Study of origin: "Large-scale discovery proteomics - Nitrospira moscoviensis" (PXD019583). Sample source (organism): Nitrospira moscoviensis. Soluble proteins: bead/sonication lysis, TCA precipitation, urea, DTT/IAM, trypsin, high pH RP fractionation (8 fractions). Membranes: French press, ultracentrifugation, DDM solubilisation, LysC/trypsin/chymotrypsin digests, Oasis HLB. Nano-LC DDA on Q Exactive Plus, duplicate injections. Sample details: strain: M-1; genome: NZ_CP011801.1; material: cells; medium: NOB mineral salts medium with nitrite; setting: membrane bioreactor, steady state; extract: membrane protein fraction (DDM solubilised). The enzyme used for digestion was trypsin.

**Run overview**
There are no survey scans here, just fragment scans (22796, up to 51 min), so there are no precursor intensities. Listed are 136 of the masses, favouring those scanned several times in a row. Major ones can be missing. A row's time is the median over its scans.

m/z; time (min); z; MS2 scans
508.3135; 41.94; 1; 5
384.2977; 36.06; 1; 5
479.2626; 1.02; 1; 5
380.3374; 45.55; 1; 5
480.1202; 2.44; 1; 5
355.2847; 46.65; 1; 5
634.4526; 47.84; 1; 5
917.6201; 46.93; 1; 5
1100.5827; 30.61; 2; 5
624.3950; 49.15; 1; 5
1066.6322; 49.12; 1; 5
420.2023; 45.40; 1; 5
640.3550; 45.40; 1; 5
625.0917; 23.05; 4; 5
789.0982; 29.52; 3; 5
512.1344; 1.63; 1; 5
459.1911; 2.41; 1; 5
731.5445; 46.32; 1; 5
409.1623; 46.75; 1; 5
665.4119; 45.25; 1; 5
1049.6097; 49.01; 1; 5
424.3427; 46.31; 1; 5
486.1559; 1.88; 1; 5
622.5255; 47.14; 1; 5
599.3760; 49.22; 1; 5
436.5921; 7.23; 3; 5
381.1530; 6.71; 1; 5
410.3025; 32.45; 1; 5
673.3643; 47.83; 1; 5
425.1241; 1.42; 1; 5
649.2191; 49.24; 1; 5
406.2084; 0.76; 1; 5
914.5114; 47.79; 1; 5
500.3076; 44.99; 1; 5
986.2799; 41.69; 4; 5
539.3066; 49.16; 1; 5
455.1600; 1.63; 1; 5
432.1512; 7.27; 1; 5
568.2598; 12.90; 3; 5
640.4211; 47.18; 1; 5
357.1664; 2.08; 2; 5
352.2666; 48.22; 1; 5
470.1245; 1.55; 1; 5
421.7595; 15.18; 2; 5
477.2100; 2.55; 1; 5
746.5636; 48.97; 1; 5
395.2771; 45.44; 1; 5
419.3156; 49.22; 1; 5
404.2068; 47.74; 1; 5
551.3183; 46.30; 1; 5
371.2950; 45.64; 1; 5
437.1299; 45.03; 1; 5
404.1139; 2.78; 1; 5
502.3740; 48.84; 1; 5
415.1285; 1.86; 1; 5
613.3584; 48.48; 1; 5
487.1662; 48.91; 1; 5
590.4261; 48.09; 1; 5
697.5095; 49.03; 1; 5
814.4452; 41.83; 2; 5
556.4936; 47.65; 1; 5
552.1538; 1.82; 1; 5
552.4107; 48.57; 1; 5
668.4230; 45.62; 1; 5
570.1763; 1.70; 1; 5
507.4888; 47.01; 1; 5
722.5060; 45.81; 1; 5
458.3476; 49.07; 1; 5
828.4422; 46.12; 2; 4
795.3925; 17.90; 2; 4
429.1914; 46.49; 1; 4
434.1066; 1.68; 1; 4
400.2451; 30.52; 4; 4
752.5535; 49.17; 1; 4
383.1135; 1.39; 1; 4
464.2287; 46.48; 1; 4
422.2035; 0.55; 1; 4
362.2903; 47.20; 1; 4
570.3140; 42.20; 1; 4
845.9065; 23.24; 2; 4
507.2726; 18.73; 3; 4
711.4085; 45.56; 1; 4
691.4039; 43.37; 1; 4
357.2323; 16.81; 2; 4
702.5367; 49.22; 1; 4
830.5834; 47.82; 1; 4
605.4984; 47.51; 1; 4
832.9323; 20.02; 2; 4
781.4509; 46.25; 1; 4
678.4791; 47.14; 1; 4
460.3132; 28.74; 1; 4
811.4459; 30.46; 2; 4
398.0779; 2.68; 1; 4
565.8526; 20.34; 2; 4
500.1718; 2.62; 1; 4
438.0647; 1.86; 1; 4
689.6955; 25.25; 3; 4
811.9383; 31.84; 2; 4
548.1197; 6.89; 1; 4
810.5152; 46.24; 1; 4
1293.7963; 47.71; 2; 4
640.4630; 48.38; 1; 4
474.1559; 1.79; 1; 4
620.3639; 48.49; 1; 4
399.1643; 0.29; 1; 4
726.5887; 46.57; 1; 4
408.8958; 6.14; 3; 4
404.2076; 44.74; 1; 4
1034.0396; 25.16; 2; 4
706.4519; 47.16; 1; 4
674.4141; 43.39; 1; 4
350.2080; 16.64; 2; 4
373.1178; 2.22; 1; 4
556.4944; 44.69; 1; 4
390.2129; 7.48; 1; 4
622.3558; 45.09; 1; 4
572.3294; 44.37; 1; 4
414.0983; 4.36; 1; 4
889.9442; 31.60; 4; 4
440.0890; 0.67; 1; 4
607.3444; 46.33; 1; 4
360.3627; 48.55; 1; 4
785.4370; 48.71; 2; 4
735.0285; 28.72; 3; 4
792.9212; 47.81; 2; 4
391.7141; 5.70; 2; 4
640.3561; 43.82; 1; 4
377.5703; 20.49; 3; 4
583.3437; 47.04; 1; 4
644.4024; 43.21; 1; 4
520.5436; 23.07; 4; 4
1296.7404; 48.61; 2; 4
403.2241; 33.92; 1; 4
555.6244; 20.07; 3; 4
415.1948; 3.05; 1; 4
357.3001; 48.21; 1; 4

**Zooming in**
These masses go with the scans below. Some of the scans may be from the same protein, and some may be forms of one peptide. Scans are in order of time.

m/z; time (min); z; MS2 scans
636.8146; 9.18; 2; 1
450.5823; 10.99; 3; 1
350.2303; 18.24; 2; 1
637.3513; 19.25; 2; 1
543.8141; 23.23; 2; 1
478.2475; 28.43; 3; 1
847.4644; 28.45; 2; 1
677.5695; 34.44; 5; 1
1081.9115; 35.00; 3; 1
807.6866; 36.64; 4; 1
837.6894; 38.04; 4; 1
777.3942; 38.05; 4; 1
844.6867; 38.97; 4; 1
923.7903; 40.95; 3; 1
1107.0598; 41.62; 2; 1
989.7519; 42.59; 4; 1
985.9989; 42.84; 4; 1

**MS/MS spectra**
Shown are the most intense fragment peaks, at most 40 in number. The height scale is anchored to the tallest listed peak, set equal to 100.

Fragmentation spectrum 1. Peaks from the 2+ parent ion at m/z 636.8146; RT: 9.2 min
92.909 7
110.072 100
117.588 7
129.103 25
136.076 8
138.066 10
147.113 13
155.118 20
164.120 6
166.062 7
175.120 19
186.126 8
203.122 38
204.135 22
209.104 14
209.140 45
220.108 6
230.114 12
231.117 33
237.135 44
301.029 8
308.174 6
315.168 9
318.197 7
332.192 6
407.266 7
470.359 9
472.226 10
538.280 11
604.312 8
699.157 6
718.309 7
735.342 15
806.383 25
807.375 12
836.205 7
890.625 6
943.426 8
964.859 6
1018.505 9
Hits:
* VMVHAMGTNQGK (0.99)
From: Uncharacterized protein (NITMOv2_2506, A0A0K2GDK2)
Identified fragments:
92.909 7 unknown
110.072 100 immonium H
117.588 7 unknown
129.103 25 y1-H2O
136.076 8 unknown
138.066 10 unknown
147.113 13 y1
155.118 20 unknown
164.120 6 unknown
166.062 7 unknown
175.120 19 unknown
186.126 8 y2-H2O
203.122 38 a2
204.135 22 y2
209.104 14 int(HA)
209.140 45 int(VH-CO)
220.108 6 unknown
230.114 12 unknown
231.117 33 b2
237.135 44 int(VH)
301.029 8 unknown
308.174 6 int(VHA)
315.168 9 y3-NH3
318.197 7 unknown
332.192 6 y3
407.266 7 unknown
470.359 9 unknown
472.226 10 y9(2+)
538.280 11 b5
604.312 8 y6
699.157 6 unknown
718.309 7 y7-NH3
735.342 15 y7
806.383 25 y8
807.375 12 unknown
836.205 7 unknown
890.625 6 unknown
943.426 8 y9
964.859 6 unknown
1018.505 9 unknown

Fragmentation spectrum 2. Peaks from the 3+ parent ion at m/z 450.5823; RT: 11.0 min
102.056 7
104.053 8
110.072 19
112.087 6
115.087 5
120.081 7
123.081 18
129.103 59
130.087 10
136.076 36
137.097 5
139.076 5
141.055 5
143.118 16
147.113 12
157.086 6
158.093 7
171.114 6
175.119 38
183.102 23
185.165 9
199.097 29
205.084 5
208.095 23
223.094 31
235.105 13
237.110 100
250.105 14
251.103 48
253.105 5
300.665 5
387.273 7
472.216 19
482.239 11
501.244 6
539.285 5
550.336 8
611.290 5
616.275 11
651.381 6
Hits:
* RRGEEATYLVR (0.90)
From: Uncharacterized protein (NITMOv2_2506, A0A0K2GDK2)
Identified fragments:
102.056 7 immonium E
104.053 8 unknown
110.072 19 unknown
112.087 6 immonium R-NH3
115.087 5 unknown
120.081 7 unknown
123.081 18 unknown
129.103 59 unknown
130.087 10 unknown
136.076 36 immonium Y
137.097 5 unknown
139.076 5 unknown
141.055 5 unknown
143.118 16 unknown
147.113 12 unknown
157.086 6 unknown
158.093 7 y1-NH3
171.114 6 unknown
175.119 38 y1
183.102 23 unknown
185.165 9 unknown
199.097 29 unknown
205.084 5 unknown
208.095 23 unknown
223.094 31 unknown
235.105 13 unknown
237.110 100 unknown
250.105 14 unknown
251.103 48 unknown
253.105 5 unknown
300.665 5 unknown
387.273 7 y3
472.216 19 unknown
482.239 11 b8(2+)
501.244 6 unknown
539.285 5 unknown
550.336 8 y4
611.290 5 b5-NH3
616.275 11 unknown
651.381 6 y5

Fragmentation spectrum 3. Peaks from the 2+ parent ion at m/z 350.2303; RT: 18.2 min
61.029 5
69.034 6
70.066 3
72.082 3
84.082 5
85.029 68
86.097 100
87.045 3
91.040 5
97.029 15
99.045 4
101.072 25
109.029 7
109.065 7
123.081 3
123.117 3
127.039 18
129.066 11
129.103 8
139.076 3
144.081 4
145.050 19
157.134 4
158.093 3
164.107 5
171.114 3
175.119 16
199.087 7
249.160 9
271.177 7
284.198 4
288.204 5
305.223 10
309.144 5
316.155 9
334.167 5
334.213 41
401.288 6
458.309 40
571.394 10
Hits:
* GALGLLR (0.99)
From: NADH-quinone oxidoreductase subunit I (nuoI, A0A0K2G7L4)
Identified fragments:
61.029 5 unknown
69.034 6 unknown
70.066 3 unknown
72.082 3 unknown
84.082 5 unknown
85.029 68 unknown
86.097 100 immonium L/I
87.045 3 unknown
91.040 5 unknown
97.029 15 unknown
99.045 4 unknown
101.072 25 a2
109.029 7 unknown
109.065 7 unknown
123.081 3 unknown
123.117 3 unknown
127.039 18 unknown
129.066 11 b2
129.103 8 unknown
139.076 3 unknown
144.081 4 unknown
145.050 19 unknown
157.134 4 unknown
158.093 3 y1-NH3
164.107 5 unknown
171.114 3 int(LG)
175.119 16 y1
199.087 7 unknown
249.160 9 unknown
271.177 7 y2-NH3
284.198 4 int(LGL)
288.204 5 y2
305.223 10 unknown
309.144 5 unknown
316.155 9 unknown
334.167 5 unknown
334.213 41 unknown
401.288 6 y3
458.309 40 y4
571.394 10 y5

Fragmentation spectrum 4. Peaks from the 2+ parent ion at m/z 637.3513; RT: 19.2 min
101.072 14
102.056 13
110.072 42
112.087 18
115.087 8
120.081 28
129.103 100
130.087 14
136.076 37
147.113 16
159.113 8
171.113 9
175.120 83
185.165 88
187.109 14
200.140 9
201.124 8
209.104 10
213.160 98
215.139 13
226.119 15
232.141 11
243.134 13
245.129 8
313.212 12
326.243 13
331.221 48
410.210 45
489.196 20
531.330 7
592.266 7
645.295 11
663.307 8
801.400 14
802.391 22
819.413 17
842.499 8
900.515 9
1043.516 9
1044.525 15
Hits:
* IVIEPFEDRR (0.99)
From: Lipoprotein (NITMOv2_0584, A0A0K2G7W4)
Identified fragments:
101.072 14 unknown
102.056 13 immonium E
110.072 42 unknown
112.087 18 immonium R-NH3
115.087 8 unknown
120.081 28 immonium F
129.103 100 unknown
130.087 14 unknown
136.076 37 unknown
147.113 16 unknown
159.113 8 unknown
171.113 9 unknown
175.120 83 y1
185.165 88 a2
187.109 14 unknown
200.140 9 unknown
201.124 8 unknown
209.104 10 unknown
213.160 98 b2
215.139 13 int(IE-CO)
226.119 15 unknown
232.141 11 unknown
243.134 13 int(IE)
245.129 8 int(PF)
313.212 12 y2-H2O
326.243 13 b3
331.221 48 y2
410.210 45 y6(2+)
489.196 20 int(PFED)
531.330 7 unknown
592.266 7 unknown
645.295 11 unknown
663.307 8 unknown
801.400 14 y6-H2O
802.391 22 y6-NH3
819.413 17 y6
842.499 8 unknown
900.515 9 unknown
1043.516 9 unknown
1044.525 15 unknown

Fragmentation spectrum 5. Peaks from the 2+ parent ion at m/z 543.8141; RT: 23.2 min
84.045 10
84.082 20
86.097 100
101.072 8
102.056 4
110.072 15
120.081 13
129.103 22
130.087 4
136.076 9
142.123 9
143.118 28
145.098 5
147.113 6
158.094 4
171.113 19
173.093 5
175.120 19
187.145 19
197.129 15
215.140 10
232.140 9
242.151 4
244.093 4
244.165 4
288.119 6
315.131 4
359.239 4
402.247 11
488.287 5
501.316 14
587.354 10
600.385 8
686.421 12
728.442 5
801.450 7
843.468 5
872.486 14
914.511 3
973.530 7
Hits:
* ITADVVEALR (0.99)
From: Probable inorganic carbon transporter subunit DabA (dabA, A0A0K2GK39)
Identified fragments:
84.045 10 immonium E-H2O
84.082 20 unknown
86.097 100 immonium L/I
101.072 8 unknown
102.056 4 immonium E
110.072 15 unknown
120.081 13 unknown
129.103 22 unknown
130.087 4 unknown
136.076 9 unknown
142.123 9 unknown
143.118 28 unknown
145.098 5 int(TA-CO)
147.113 6 unknown
158.094 4 y1-NH3
171.113 19 unknown
173.093 5 int(TA)
175.120 19 y1
187.145 19 a2
197.129 15 b2-H2O
215.140 10 b2
232.140 9 unknown
242.151 4 unknown
244.093 4 unknown
244.165 4 unknown
288.119 6 int(TAD)
315.131 4 unknown
359.239 4 y3
402.247 11 unknown
488.287 5 y4
501.316 14 unknown
587.354 10 y5
600.385 8 unknown
686.421 12 y6
728.442 5 unknown
801.450 7 y7
843.468 5 unknown
872.486 14 y8
914.511 3 unknown
973.530 7 y9

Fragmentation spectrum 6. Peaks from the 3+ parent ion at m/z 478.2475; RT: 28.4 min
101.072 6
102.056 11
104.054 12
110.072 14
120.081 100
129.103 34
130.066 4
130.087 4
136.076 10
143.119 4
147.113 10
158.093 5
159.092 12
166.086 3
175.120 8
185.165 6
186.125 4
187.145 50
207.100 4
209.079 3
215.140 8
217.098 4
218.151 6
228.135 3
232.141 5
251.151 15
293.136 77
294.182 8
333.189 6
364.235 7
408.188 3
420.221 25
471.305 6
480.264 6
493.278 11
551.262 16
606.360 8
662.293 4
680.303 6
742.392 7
Hits:
* LHLELFEMSTGR (0.99)
From: Uncharacterized protein (NITMOv2_2506, A0A0K2GDK2)
Identified fragments:
101.072 6 unknown
102.056 11 immonium E
104.054 12 immonium M
110.072 14 immonium H
120.081 100 immonium F
129.103 34 unknown
130.066 4 unknown
130.087 4 unknown
136.076 10 unknown
143.119 4 unknown
147.113 10 unknown
158.093 5 y1-NH3
159.092 12 unknown
166.086 3 unknown
175.120 8 y1
185.165 6 unknown
186.125 4 unknown
187.145 50 unknown
207.100 4 unknown
209.079 3 unknown
215.140 8 unknown
217.098 4 unknown
218.151 6 unknown
228.135 3 unknown
232.141 5 y2
251.151 15 b2
293.136 77 unknown
294.182 8 unknown
333.189 6 y3
364.235 7 b3
408.188 3 unknown
420.221 25 y4
471.305 6 unknown
480.264 6 unknown
493.278 11 b4
551.262 16 y5
606.360 8 b5
662.293 4 y6-H2O
680.303 6 y6
742.392 7 unknown

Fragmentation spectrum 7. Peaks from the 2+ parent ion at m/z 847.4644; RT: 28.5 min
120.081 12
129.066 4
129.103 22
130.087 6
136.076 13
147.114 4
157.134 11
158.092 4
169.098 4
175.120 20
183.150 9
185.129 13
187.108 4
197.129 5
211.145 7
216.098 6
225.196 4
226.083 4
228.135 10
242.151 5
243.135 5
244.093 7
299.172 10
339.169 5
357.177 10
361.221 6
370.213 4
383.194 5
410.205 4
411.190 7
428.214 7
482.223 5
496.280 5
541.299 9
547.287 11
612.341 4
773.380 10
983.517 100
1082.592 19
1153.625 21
Hits:
* ALENLAVPLPEGESVR (0.98)
From: Uncharacterized protein (NITMOv2_2506, A0A0K2GDK2)
Identified fragments:
120.081 12 unknown
129.066 4 unknown
129.103 22 unknown
130.087 6 unknown
136.076 13 unknown
147.114 4 unknown
157.134 11 a2
158.092 4 y1-NH3
169.098 4 int(SV-H2O)
175.120 20 y1
183.150 9 int(PL-CO)
185.129 13 b2
187.108 4 int(SV)
197.129 5 int(VP)
211.145 7 int(PL)
216.098 6 int(EN-CO)
225.196 4 unknown
226.083 4 int(EN-H2O)
228.135 10 int(NL)
242.151 5 unknown
243.135 5 int(LE)
244.093 7 int(EN)
299.172 10 int(NLA)
339.169 5 int(LEN-H2O)
357.177 10 int(LEN)
361.221 6 y3
370.213 4 unknown
383.194 5 unknown
410.205 4 b4-H2O
411.190 7 b4-NH3
428.214 7 b4
482.223 5 unknown
496.280 5 unknown
541.299 9 b5
547.287 11 y5
612.341 4 b6
773.380 10 y7
983.517 100 y9
1082.592 19 y10
1153.625 21 y11

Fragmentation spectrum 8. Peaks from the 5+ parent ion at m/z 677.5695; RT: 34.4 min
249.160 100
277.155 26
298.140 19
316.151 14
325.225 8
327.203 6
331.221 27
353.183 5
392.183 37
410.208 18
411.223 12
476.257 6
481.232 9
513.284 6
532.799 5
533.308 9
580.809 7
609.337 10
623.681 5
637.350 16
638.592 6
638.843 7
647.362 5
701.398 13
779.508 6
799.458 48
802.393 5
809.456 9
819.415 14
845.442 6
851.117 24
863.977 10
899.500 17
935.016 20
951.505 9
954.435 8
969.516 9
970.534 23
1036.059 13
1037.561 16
Compared with scan 4, this peptide measures about 2110.12 Da heavier. The peaks in common include scan 4's y2, y6 and y6(2+).
Hits:
* YLDLSIKPPSAQMAAAEPVKIVIEPFEDRR (0.90)
From: Lipoprotein (NITMOv2_0584, A0A0K2G7W4)
Identified fragments:
249.160 100 a2
277.155 26 b2
298.140 19 int(AEP)
316.151 14 int(DLS)
325.225 8 int(PVK)
327.203 6 unknown
331.221 27 y2
353.183 5 int(PPSA)
392.183 37 b3
410.208 18 y6(2+)
411.223 12 unknown
476.257 6 unknown
481.232 9 unknown
513.284 6 unknown
532.799 5 unknown
533.308 9 y13(3+)
580.809 7 y9(2+)
609.337 10 unknown
623.681 5 y16(3+)
637.350 16 y10(2+)
638.592 6 unknown
638.843 7 unknown
647.362 5 y17(3+)
701.398 13 y11(2+)
779.508 6 unknown
799.458 48 y13(2+)
802.393 5 y6-NH3
809.456 9 unknown
819.415 14 y6
845.442 6 unknown
851.117 24 y23(3+)
863.977 10 y14(2+)
899.500 17 y15(2+)
935.016 20 y16(2+)
951.505 9 unknown
954.435 8 unknown
969.516 9 unknown
970.534 23 y17(2+)
1036.059 13 y18(2+)
1037.561 16 unknown

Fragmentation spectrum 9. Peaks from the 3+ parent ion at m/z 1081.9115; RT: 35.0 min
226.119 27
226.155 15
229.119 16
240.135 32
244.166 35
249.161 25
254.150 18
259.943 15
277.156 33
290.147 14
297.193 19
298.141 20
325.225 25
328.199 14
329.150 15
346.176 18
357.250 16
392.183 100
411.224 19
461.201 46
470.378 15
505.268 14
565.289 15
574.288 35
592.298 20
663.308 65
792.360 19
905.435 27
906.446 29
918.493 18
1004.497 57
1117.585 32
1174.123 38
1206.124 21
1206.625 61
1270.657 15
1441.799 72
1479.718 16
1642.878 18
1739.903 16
Hits:
* YLDLSIKPPSAQM[Oxidation]AAAEPVKIVIEPFEDR (0.90)
From: Lipoprotein (NITMOv2_0584, A0A0K2G7W4)
Identified fragments:
226.119 27 unknown
226.155 15 int(KP)
229.119 16 int(LD)
240.135 32 unknown
244.166 35 unknown
249.161 25 a2
254.150 18 unknown
259.943 15 unknown
277.156 33 b2
290.147 14 y2
297.193 19 unknown
298.141 20 int(AEP)
325.225 25 int(PVK)
328.199 14 unknown
329.150 15 unknown
346.176 18 unknown
357.250 16 unknown
392.183 100 b3
411.224 19 unknown
461.201 46 unknown
470.378 15 unknown
505.268 14 b4
565.289 15 unknown
574.288 35 b5-H2O
592.298 20 b5
663.308 65 y5
792.360 19 y6
905.435 27 y7
906.446 29 y7 M+1
918.493 18 unknown
1004.497 57 y8
1117.585 32 y9
1174.123 38 y22-CH4SO(2+)
1206.124 21 y22(2+)
1206.625 61 unknown
1270.657 15 unknown
1441.799 72 y12
1479.718 16 unknown
1642.878 18 unknown
1739.903 16 unknown

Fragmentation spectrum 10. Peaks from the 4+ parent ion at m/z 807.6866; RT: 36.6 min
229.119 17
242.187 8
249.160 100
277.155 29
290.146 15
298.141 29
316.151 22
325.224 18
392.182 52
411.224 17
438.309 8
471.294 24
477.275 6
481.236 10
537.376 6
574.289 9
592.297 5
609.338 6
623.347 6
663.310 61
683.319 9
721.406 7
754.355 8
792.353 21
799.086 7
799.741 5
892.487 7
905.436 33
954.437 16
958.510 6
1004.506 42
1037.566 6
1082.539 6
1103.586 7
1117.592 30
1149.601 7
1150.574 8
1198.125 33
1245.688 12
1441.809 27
Relative to scan 9, the neutral mass is about 16.00 Da lighter. Shared peaks include that scan's b5, y2, y5, y6, y7, y8, y9 and y12. Shifted by that mass, divided by the ion's charge: that scan's y22(2+) to 1198.125.
Hits:
* YLDLSIKPPSAQMAAAEPVKIVIEPFEDR (0.99)
From: Lipoprotein (NITMOv2_0584, A0A0K2G7W4)
Identified fragments:
229.119 17 int(LD)
242.187 8 int(IK)
249.160 100 a2
277.155 29 b2
290.146 15 y2
298.141 29 int(AEP)
316.151 22 int(DLS)
325.224 18 int(PVK)
392.182 52 b3
411.224 17 unknown
438.309 8 int(PVKI)
471.294 24 unknown
477.275 6 unknown
481.236 10 unknown
537.376 6 int(PVKIV)
574.289 9 b5-H2O
592.297 5 b5
609.338 6 unknown
623.347 6 y10(2+)
663.310 61 y5
683.319 9 unknown
721.406 7 y12(2+)
754.355 8 unknown
792.353 21 y6
799.086 7 y22(3+)
799.741 5 unknown
892.487 7 y16(2+)
905.436 33 y7
954.437 16 unknown
958.510 6 unknown
1004.506 42 y8
1037.566 6 unknown
1082.539 6 unknown
1103.586 7 unknown
1117.592 30 y9
1149.601 7 y21(2+)
1150.574 8 unknown
1198.125 33 y22(2+)
1245.688 12 y10
1441.809 27 y12

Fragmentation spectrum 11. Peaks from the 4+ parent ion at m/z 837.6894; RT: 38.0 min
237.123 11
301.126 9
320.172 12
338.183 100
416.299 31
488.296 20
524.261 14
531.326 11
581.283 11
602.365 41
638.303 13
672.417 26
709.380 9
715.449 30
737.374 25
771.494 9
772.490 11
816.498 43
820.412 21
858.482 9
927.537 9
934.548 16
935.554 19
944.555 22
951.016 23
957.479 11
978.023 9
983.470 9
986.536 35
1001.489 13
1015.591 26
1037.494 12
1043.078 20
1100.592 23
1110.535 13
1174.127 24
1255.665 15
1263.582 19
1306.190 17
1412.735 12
Hits:
* SHLWGGVTYFDIAGERPGEFIAQTLADRLK (0.99)
From: Lipoprotein (NITMOv2_0584, A0A0K2G7W4)
Identified fragments:
237.123 11 unknown
301.126 9 unknown
320.172 12 b3-H2O
338.183 100 b3
416.299 31 y3
488.296 20 unknown
524.261 14 b4
531.326 11 y4
581.283 11 b5
602.365 41 y5
638.303 13 b6
672.417 26 unknown
709.380 9 a7
715.449 30 y6
737.374 25 b7
771.494 9 unknown
772.490 11 unknown
816.498 43 y7
820.412 21 b8-H2O
858.482 9 unknown
927.537 9 y8-NH3
934.548 16 unknown
935.554 19 unknown
944.555 22 y8
951.016 23 y17(2+)
957.479 11 unknown
978.023 9 y18-NH3(2+)
983.470 9 b9-H2O
986.536 35 y18(2+)
1001.489 13 b9
1015.591 26 y9
1037.494 12 unknown
1043.078 20 y19(2+)
1100.592 23 y20(2+)
1110.535 13 b20(2+)
1174.127 24 y21(2+)
1255.665 15 y22(2+)
1263.582 19 b11
1306.190 17 y23(2+)
1412.735 12 y26(2+)

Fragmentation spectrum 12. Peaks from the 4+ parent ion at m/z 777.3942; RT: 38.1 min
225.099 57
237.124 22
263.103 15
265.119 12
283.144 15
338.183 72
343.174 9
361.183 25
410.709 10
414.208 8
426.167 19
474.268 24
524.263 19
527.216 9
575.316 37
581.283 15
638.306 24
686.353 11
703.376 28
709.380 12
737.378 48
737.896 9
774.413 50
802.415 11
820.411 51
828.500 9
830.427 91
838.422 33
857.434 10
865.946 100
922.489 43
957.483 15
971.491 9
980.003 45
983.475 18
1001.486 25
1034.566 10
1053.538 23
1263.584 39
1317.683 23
Relative to scan 11, the neutral mass is about 241.18 Da lighter. The peaks in common include scan 11's b3, b4, b5, b6, b7, b9 and b11. Moved by the same mass: that scan's y5 to 361.183 (y3 here), y6 to 474.268 (y4 here), y7 to 575.316 (y5 here), y8 to 703.376 (y6 here), y9 to 774.413 (y7 here).
Hits:
* SHLWGGVTYFDIAGERPGEFIAQTLADR (0.99)
From: Lipoprotein (NITMOv2_0584, A0A0K2G7W4)
Identified fragments:
225.099 57 b2
237.124 22 int(TY-CO)
263.103 15 int(FD)
265.119 12 int(TY)
283.144 15 unknown
338.183 72 b3
343.174 9 y3-H2O
361.183 25 y3
410.709 10 b8-H2O(2+)
414.208 8 int(AGER)
426.167 19 int(YFD)
474.268 24 y4
524.263 19 b4
527.216 9 int(TYFD)
575.316 37 y5
581.283 15 b5
638.306 24 b6
686.353 11 y6-NH3
703.376 28 y6
709.380 12 a7
737.378 48 b7
737.896 9 unknown
774.413 50 y7
802.415 11 unknown
820.411 51 b8-H2O
828.500 9 unknown
830.427 91 y15(2+)
838.422 33 b8
857.434 10 y16-NH3(2+)
865.946 100 y16(2+)
922.489 43 y17(2+)
957.483 15 unknown
971.491 9 y18-NH3(2+)
980.003 45 y18(2+)
983.475 18 b9-H2O
1001.486 25 b9
1034.566 10 y9
1053.538 23 y19(2+)
1263.584 39 b11
1317.683 23 y12

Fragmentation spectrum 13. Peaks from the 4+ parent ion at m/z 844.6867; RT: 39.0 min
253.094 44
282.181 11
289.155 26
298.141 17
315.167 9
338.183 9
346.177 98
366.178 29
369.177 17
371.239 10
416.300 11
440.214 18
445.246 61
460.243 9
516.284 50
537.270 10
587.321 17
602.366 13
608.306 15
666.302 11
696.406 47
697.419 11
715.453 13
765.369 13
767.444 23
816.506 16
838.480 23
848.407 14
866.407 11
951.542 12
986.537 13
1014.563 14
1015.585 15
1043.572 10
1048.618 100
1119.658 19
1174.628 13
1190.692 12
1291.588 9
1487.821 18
Hits:
* [Formyl]-SHLWGGVTYFDIAGERPGEFIAQTLADRLK (0.30)
* S[Formyl]HLWGGVTYFDIAGERPGEFIAQTLADRLK (0.05)
The fragments leave the site open.
From: Lipoprotein (NITMOv2_0584, A0A0K2G7W4), if the peptide is right
Identified fragments, assuming the first:
253.094 44 b2
282.181 11 unknown
289.155 26 unknown
298.141 17 unknown
315.167 9 int(GGVT)
338.183 9 a3
346.177 98 unknown
366.178 29 b3
369.177 17 unknown
371.239 10 unknown
416.300 11 y3
440.214 18 unknown
445.246 61 unknown
460.243 9 unknown
516.284 50 unknown
537.270 10 unknown
587.321 17 unknown
602.366 13 y5
608.306 15 unknown
666.302 11 b6
696.406 47 unknown
697.419 11 unknown
715.453 13 y6
765.369 13 b7
767.444 23 unknown
816.506 16 y7
838.480 23 unknown
848.407 14 b8-H2O
866.407 11 b8
951.542 12 unknown
986.537 13 y18(2+)
1014.563 14 unknown
1015.585 15 y9
1043.572 10 unknown
1048.618 100 unknown
1119.658 19 unknown
1174.628 13 unknown
1190.692 12 unknown
1291.588 9 b11
1487.821 18 unknown

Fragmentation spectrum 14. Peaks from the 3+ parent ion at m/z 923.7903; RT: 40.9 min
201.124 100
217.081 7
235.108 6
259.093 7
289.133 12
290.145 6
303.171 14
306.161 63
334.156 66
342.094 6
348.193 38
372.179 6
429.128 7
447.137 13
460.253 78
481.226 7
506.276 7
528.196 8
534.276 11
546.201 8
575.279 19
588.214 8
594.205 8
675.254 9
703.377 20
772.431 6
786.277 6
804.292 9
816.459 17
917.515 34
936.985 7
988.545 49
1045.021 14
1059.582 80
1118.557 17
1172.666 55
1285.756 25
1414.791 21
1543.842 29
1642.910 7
Hits:
* TVFWFSEDDVEELLAATLKDGIDR (0.90)
From: Lipoprotein (NITMOv2_0584, A0A0K2G7W4)
Identified fragments:
201.124 100 b2
217.081 7 int(SE)
235.108 6 int(FS)
259.093 7 int(EE)
289.133 12 unknown
290.145 6 y2
303.171 14 unknown
306.161 63 int(FW-CO)
334.156 66 int(FW)
342.094 6 unknown
348.193 38 b3
372.179 6 int(EEL)
429.128 7 unknown
447.137 13 int(SEDD)
460.253 78 y4
481.226 7 int(FWF)
506.276 7 a4
528.196 8 unknown
534.276 11 b4
546.201 8 unknown
575.279 19 y5
588.214 8 unknown
594.205 8 unknown
675.254 9 unknown
703.377 20 y6
772.431 6 unknown
786.277 6 unknown
804.292 9 unknown
816.459 17 y7
917.515 34 y8
936.985 7 y17(2+)
988.545 49 y9
1045.021 14 y19(2+)
1059.582 80 y10
1118.557 17 y20(2+)
1172.666 55 y11
1285.756 25 y12
1414.791 21 y13
1543.842 29 y14
1642.910 7 y15

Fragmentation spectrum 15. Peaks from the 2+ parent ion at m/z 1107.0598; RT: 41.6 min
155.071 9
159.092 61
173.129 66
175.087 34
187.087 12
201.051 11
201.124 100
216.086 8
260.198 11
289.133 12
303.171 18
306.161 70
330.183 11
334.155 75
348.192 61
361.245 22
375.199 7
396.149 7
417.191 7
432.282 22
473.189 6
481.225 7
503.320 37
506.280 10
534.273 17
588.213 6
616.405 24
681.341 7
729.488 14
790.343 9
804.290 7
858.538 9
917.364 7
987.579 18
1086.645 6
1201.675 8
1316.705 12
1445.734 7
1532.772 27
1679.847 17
Compared with scan 14, this peptide measures about 556.24 Da lighter. Shared peaks include that scan's b2, b3 and b4. Moved by the same mass: that scan's y13 to 858.538 (y8 here), y14 to 987.579 (y9 here), y15 to 1086.645 (y10 here).
Hits:
* TVFWFSEDDVEELLAATLK (0.99)
From: Lipoprotein (NITMOv2_0584, A0A0K2G7W4)
Identified fragments:
155.071 9 unknown
159.092 61 immonium W
173.129 66 a2
175.087 34 unknown
187.087 12 unknown
201.051 11 unknown
201.124 100 b2
216.086 8 unknown
260.198 11 y2
289.133 12 unknown
303.171 18 unknown
306.161 70 int(FW-CO)
330.183 11 b3-H2O
334.155 75 int(FW)
348.192 61 b3
361.245 22 y3
375.199 7 unknown
396.149 7 unknown
417.191 7 unknown
432.282 22 y4
473.189 6 int(DVEE)
481.225 7 int(FWF)
503.320 37 y5
506.280 10 a4
534.273 17 b4
588.213 6 unknown
616.405 24 y6
681.341 7 b5
729.488 14 y7
790.343 9 unknown
804.290 7 unknown
858.538 9 y8
917.364 7 unknown
987.579 18 y9
1086.645 6 y10
1201.675 8 y11
1316.705 12 y12
1445.734 7 y13
1532.772 27 y14
1679.847 17 y15

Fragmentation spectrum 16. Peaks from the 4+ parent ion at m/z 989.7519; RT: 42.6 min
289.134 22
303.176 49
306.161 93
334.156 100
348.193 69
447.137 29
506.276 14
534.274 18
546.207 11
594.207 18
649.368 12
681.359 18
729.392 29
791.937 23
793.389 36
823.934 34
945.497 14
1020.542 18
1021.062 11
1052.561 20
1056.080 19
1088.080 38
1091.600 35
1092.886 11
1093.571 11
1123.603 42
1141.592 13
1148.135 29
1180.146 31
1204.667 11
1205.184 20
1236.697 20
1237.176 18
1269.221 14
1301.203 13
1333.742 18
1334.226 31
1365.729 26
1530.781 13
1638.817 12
Hits:
* TVFWFSEDDVEELLAATLKDGIDRLIADTM[Oxidation]IEQR (0.90)
From: Lipoprotein (NITMOv2_0584, A0A0K2G7W4)
Identified fragments:
289.134 22 unknown
303.176 49 y2
306.161 93 int(FW-CO)
334.156 100 int(FW)
348.193 69 b3
447.137 29 int(SEDD)
506.276 14 a4
534.274 18 b4
546.207 11 unknown
594.207 18 unknown
649.368 12 y11-CH4SO(2+)
681.359 18 y11(2+)
729.392 29 y6-CH4SO
791.937 23 y14-CH4SO(2+)
793.389 36 y6
823.934 34 y14(2+)
945.497 14 y16(2+)
1020.542 18 y27(3+)
1021.062 11 unknown
1052.561 20 y18(2+)
1056.080 19 y19-CH4SO(2+)
1088.080 38 y19(2+)
1091.600 35 y20-CH4SO(2+)
1092.886 11 unknown
1093.571 11 unknown
1123.603 42 y20(2+)
1141.592 13 y30(3+)
1148.135 29 y21-CH4SO(2+)
1180.146 31 y21(2+)
1204.667 11 unknown
1205.184 20 unknown
1236.697 20 y22(2+)
1237.176 18 unknown
1269.221 14 unknown
1301.203 13 y23(2+)
1333.742 18 unknown
1334.226 31 unknown
1365.729 26 y24(2+)
1530.781 13 unknown
1638.817 12 unknown

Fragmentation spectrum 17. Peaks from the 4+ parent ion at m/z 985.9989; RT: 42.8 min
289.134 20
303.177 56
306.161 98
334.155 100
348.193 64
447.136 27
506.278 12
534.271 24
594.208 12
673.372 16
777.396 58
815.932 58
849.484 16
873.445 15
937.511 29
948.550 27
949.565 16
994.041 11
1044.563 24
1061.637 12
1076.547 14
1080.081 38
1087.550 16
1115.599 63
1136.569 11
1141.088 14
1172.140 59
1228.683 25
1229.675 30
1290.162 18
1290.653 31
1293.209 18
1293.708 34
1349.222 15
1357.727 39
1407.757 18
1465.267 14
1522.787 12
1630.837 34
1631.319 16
Hits:
* TVFWFSEDDVEELLAATLKDGIDRLIADTMIEQR via the M+1 peak (0.99)
From: Lipoprotein (NITMOv2_0584, A0A0K2G7W4)
Identified fragments:
289.134 20 unknown
303.177 56 y2
306.161 98 int(FW-CO)
334.155 100 int(FW)
348.193 64 b3
447.136 27 int(SEDD)
506.278 12 a4
534.271 24 b4
594.208 12 unknown
673.372 16 y11(2+)
777.396 58 y6
815.932 58 y14(2+)
849.484 16 unknown
873.445 15 y15(2+)
937.511 29 unknown
948.550 27 unknown
949.565 16 unknown
994.041 11 y17(2+)
1044.563 24 y18(2+)
1061.637 12 unknown
1076.547 14 y9
1080.081 38 y19(2+)
1087.550 16 unknown
1115.599 63 y20(2+)
1136.569 11 unknown
1141.088 14 unknown
1172.140 59 y21(2+)
1228.683 25 y22(2+)
1229.675 30 unknown
1290.162 18 unknown
1290.653 31 unknown
1293.209 18 y23(2+)
1293.708 34 y23(2+) M+1
1349.222 15 y24-NH3(2+)
1357.727 39 y24(2+)
1407.757 18 unknown
1465.267 14 unknown
1522.787 12 unknown
1630.837 34 unknown
1631.319 16 unknown

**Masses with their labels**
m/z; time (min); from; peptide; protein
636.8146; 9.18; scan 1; VMVHAMGTNQGK; Uncharacterized protein (A0A0K2GDK2)
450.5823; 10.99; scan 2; RRGEEATYLVR; Uncharacterized protein (A0A0K2GDK2)
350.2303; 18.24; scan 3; GALGLLR; nuoI
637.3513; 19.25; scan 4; IVIEPFEDRR; Lipoprotein (A0A0K2G7W4)
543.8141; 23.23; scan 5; ITADVVEALR; dabA
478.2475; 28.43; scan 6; LHLELFEMSTGR; Uncharacterized protein (A0A0K2GDK2)
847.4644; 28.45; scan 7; ALENLAVPLPEGESVR; Uncharacterized protein (A0A0K2GDK2)
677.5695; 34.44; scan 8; YLDLSIKPPSAQMAAAEPVKIVIEPFEDRR; Lipoprotein (A0A0K2G7W4)
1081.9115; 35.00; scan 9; YLDLSIKPPSAQM[Oxidation]AAAEPVKIVIEPFEDR; Lipoprotein (A0A0K2G7W4)
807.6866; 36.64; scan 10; YLDLSIKPPSAQMAAAEPVKIVIEPFEDR; Lipoprotein (A0A0K2G7W4)
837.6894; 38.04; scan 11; SHLWGGVTYFDIAGERPGEFIAQTLADRLK; Lipoprotein (A0A0K2G7W4)
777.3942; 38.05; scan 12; SHLWGGVTYFDIAGERPGEFIAQTLADR; Lipoprotein (A0A0K2G7W4)
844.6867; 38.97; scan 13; [Formyl]-SHLWGGVTYFDIAGERPGEFIAQTLADRLK (only a guess); Lipoprotein (A0A0K2G7W4), if the peptide is right
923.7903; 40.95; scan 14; TVFWFSEDDVEELLAATLKDGIDR; Lipoprotein (A0A0K2G7W4)
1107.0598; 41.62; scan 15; TVFWFSEDDVEELLAATLK; Lipoprotein (A0A0K2G7W4)
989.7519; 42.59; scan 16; TVFWFSEDDVEELLAATLKDGIDRLIADTM[Oxidation]IEQR; Lipoprotein (A0A0K2G7W4)
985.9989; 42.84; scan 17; TVFWFSEDDVEELLAATLKDGIDRLIADTMIEQR via the M+1 peak; Lipoprotein (A0A0K2G7W4)

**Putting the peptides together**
- Scans 1, 2, 6 and 7: 4 peptides of Uncharacterized protein (NITMOv2_2506, A0A0K2GDK2). These scans cover residues 62-77, 129-151 and 185-196 of its 230 residues.
- Scans 4, 8, 9, 10, 11, 12, 14, 15, 16 and 17: 8 peptides of Lipoprotein (NITMOv2_0584, A0A0K2G7W4). These scans cover residues 29-58, 68-97 and 173-206 of its 212 residues. Scan 13 may belong here too.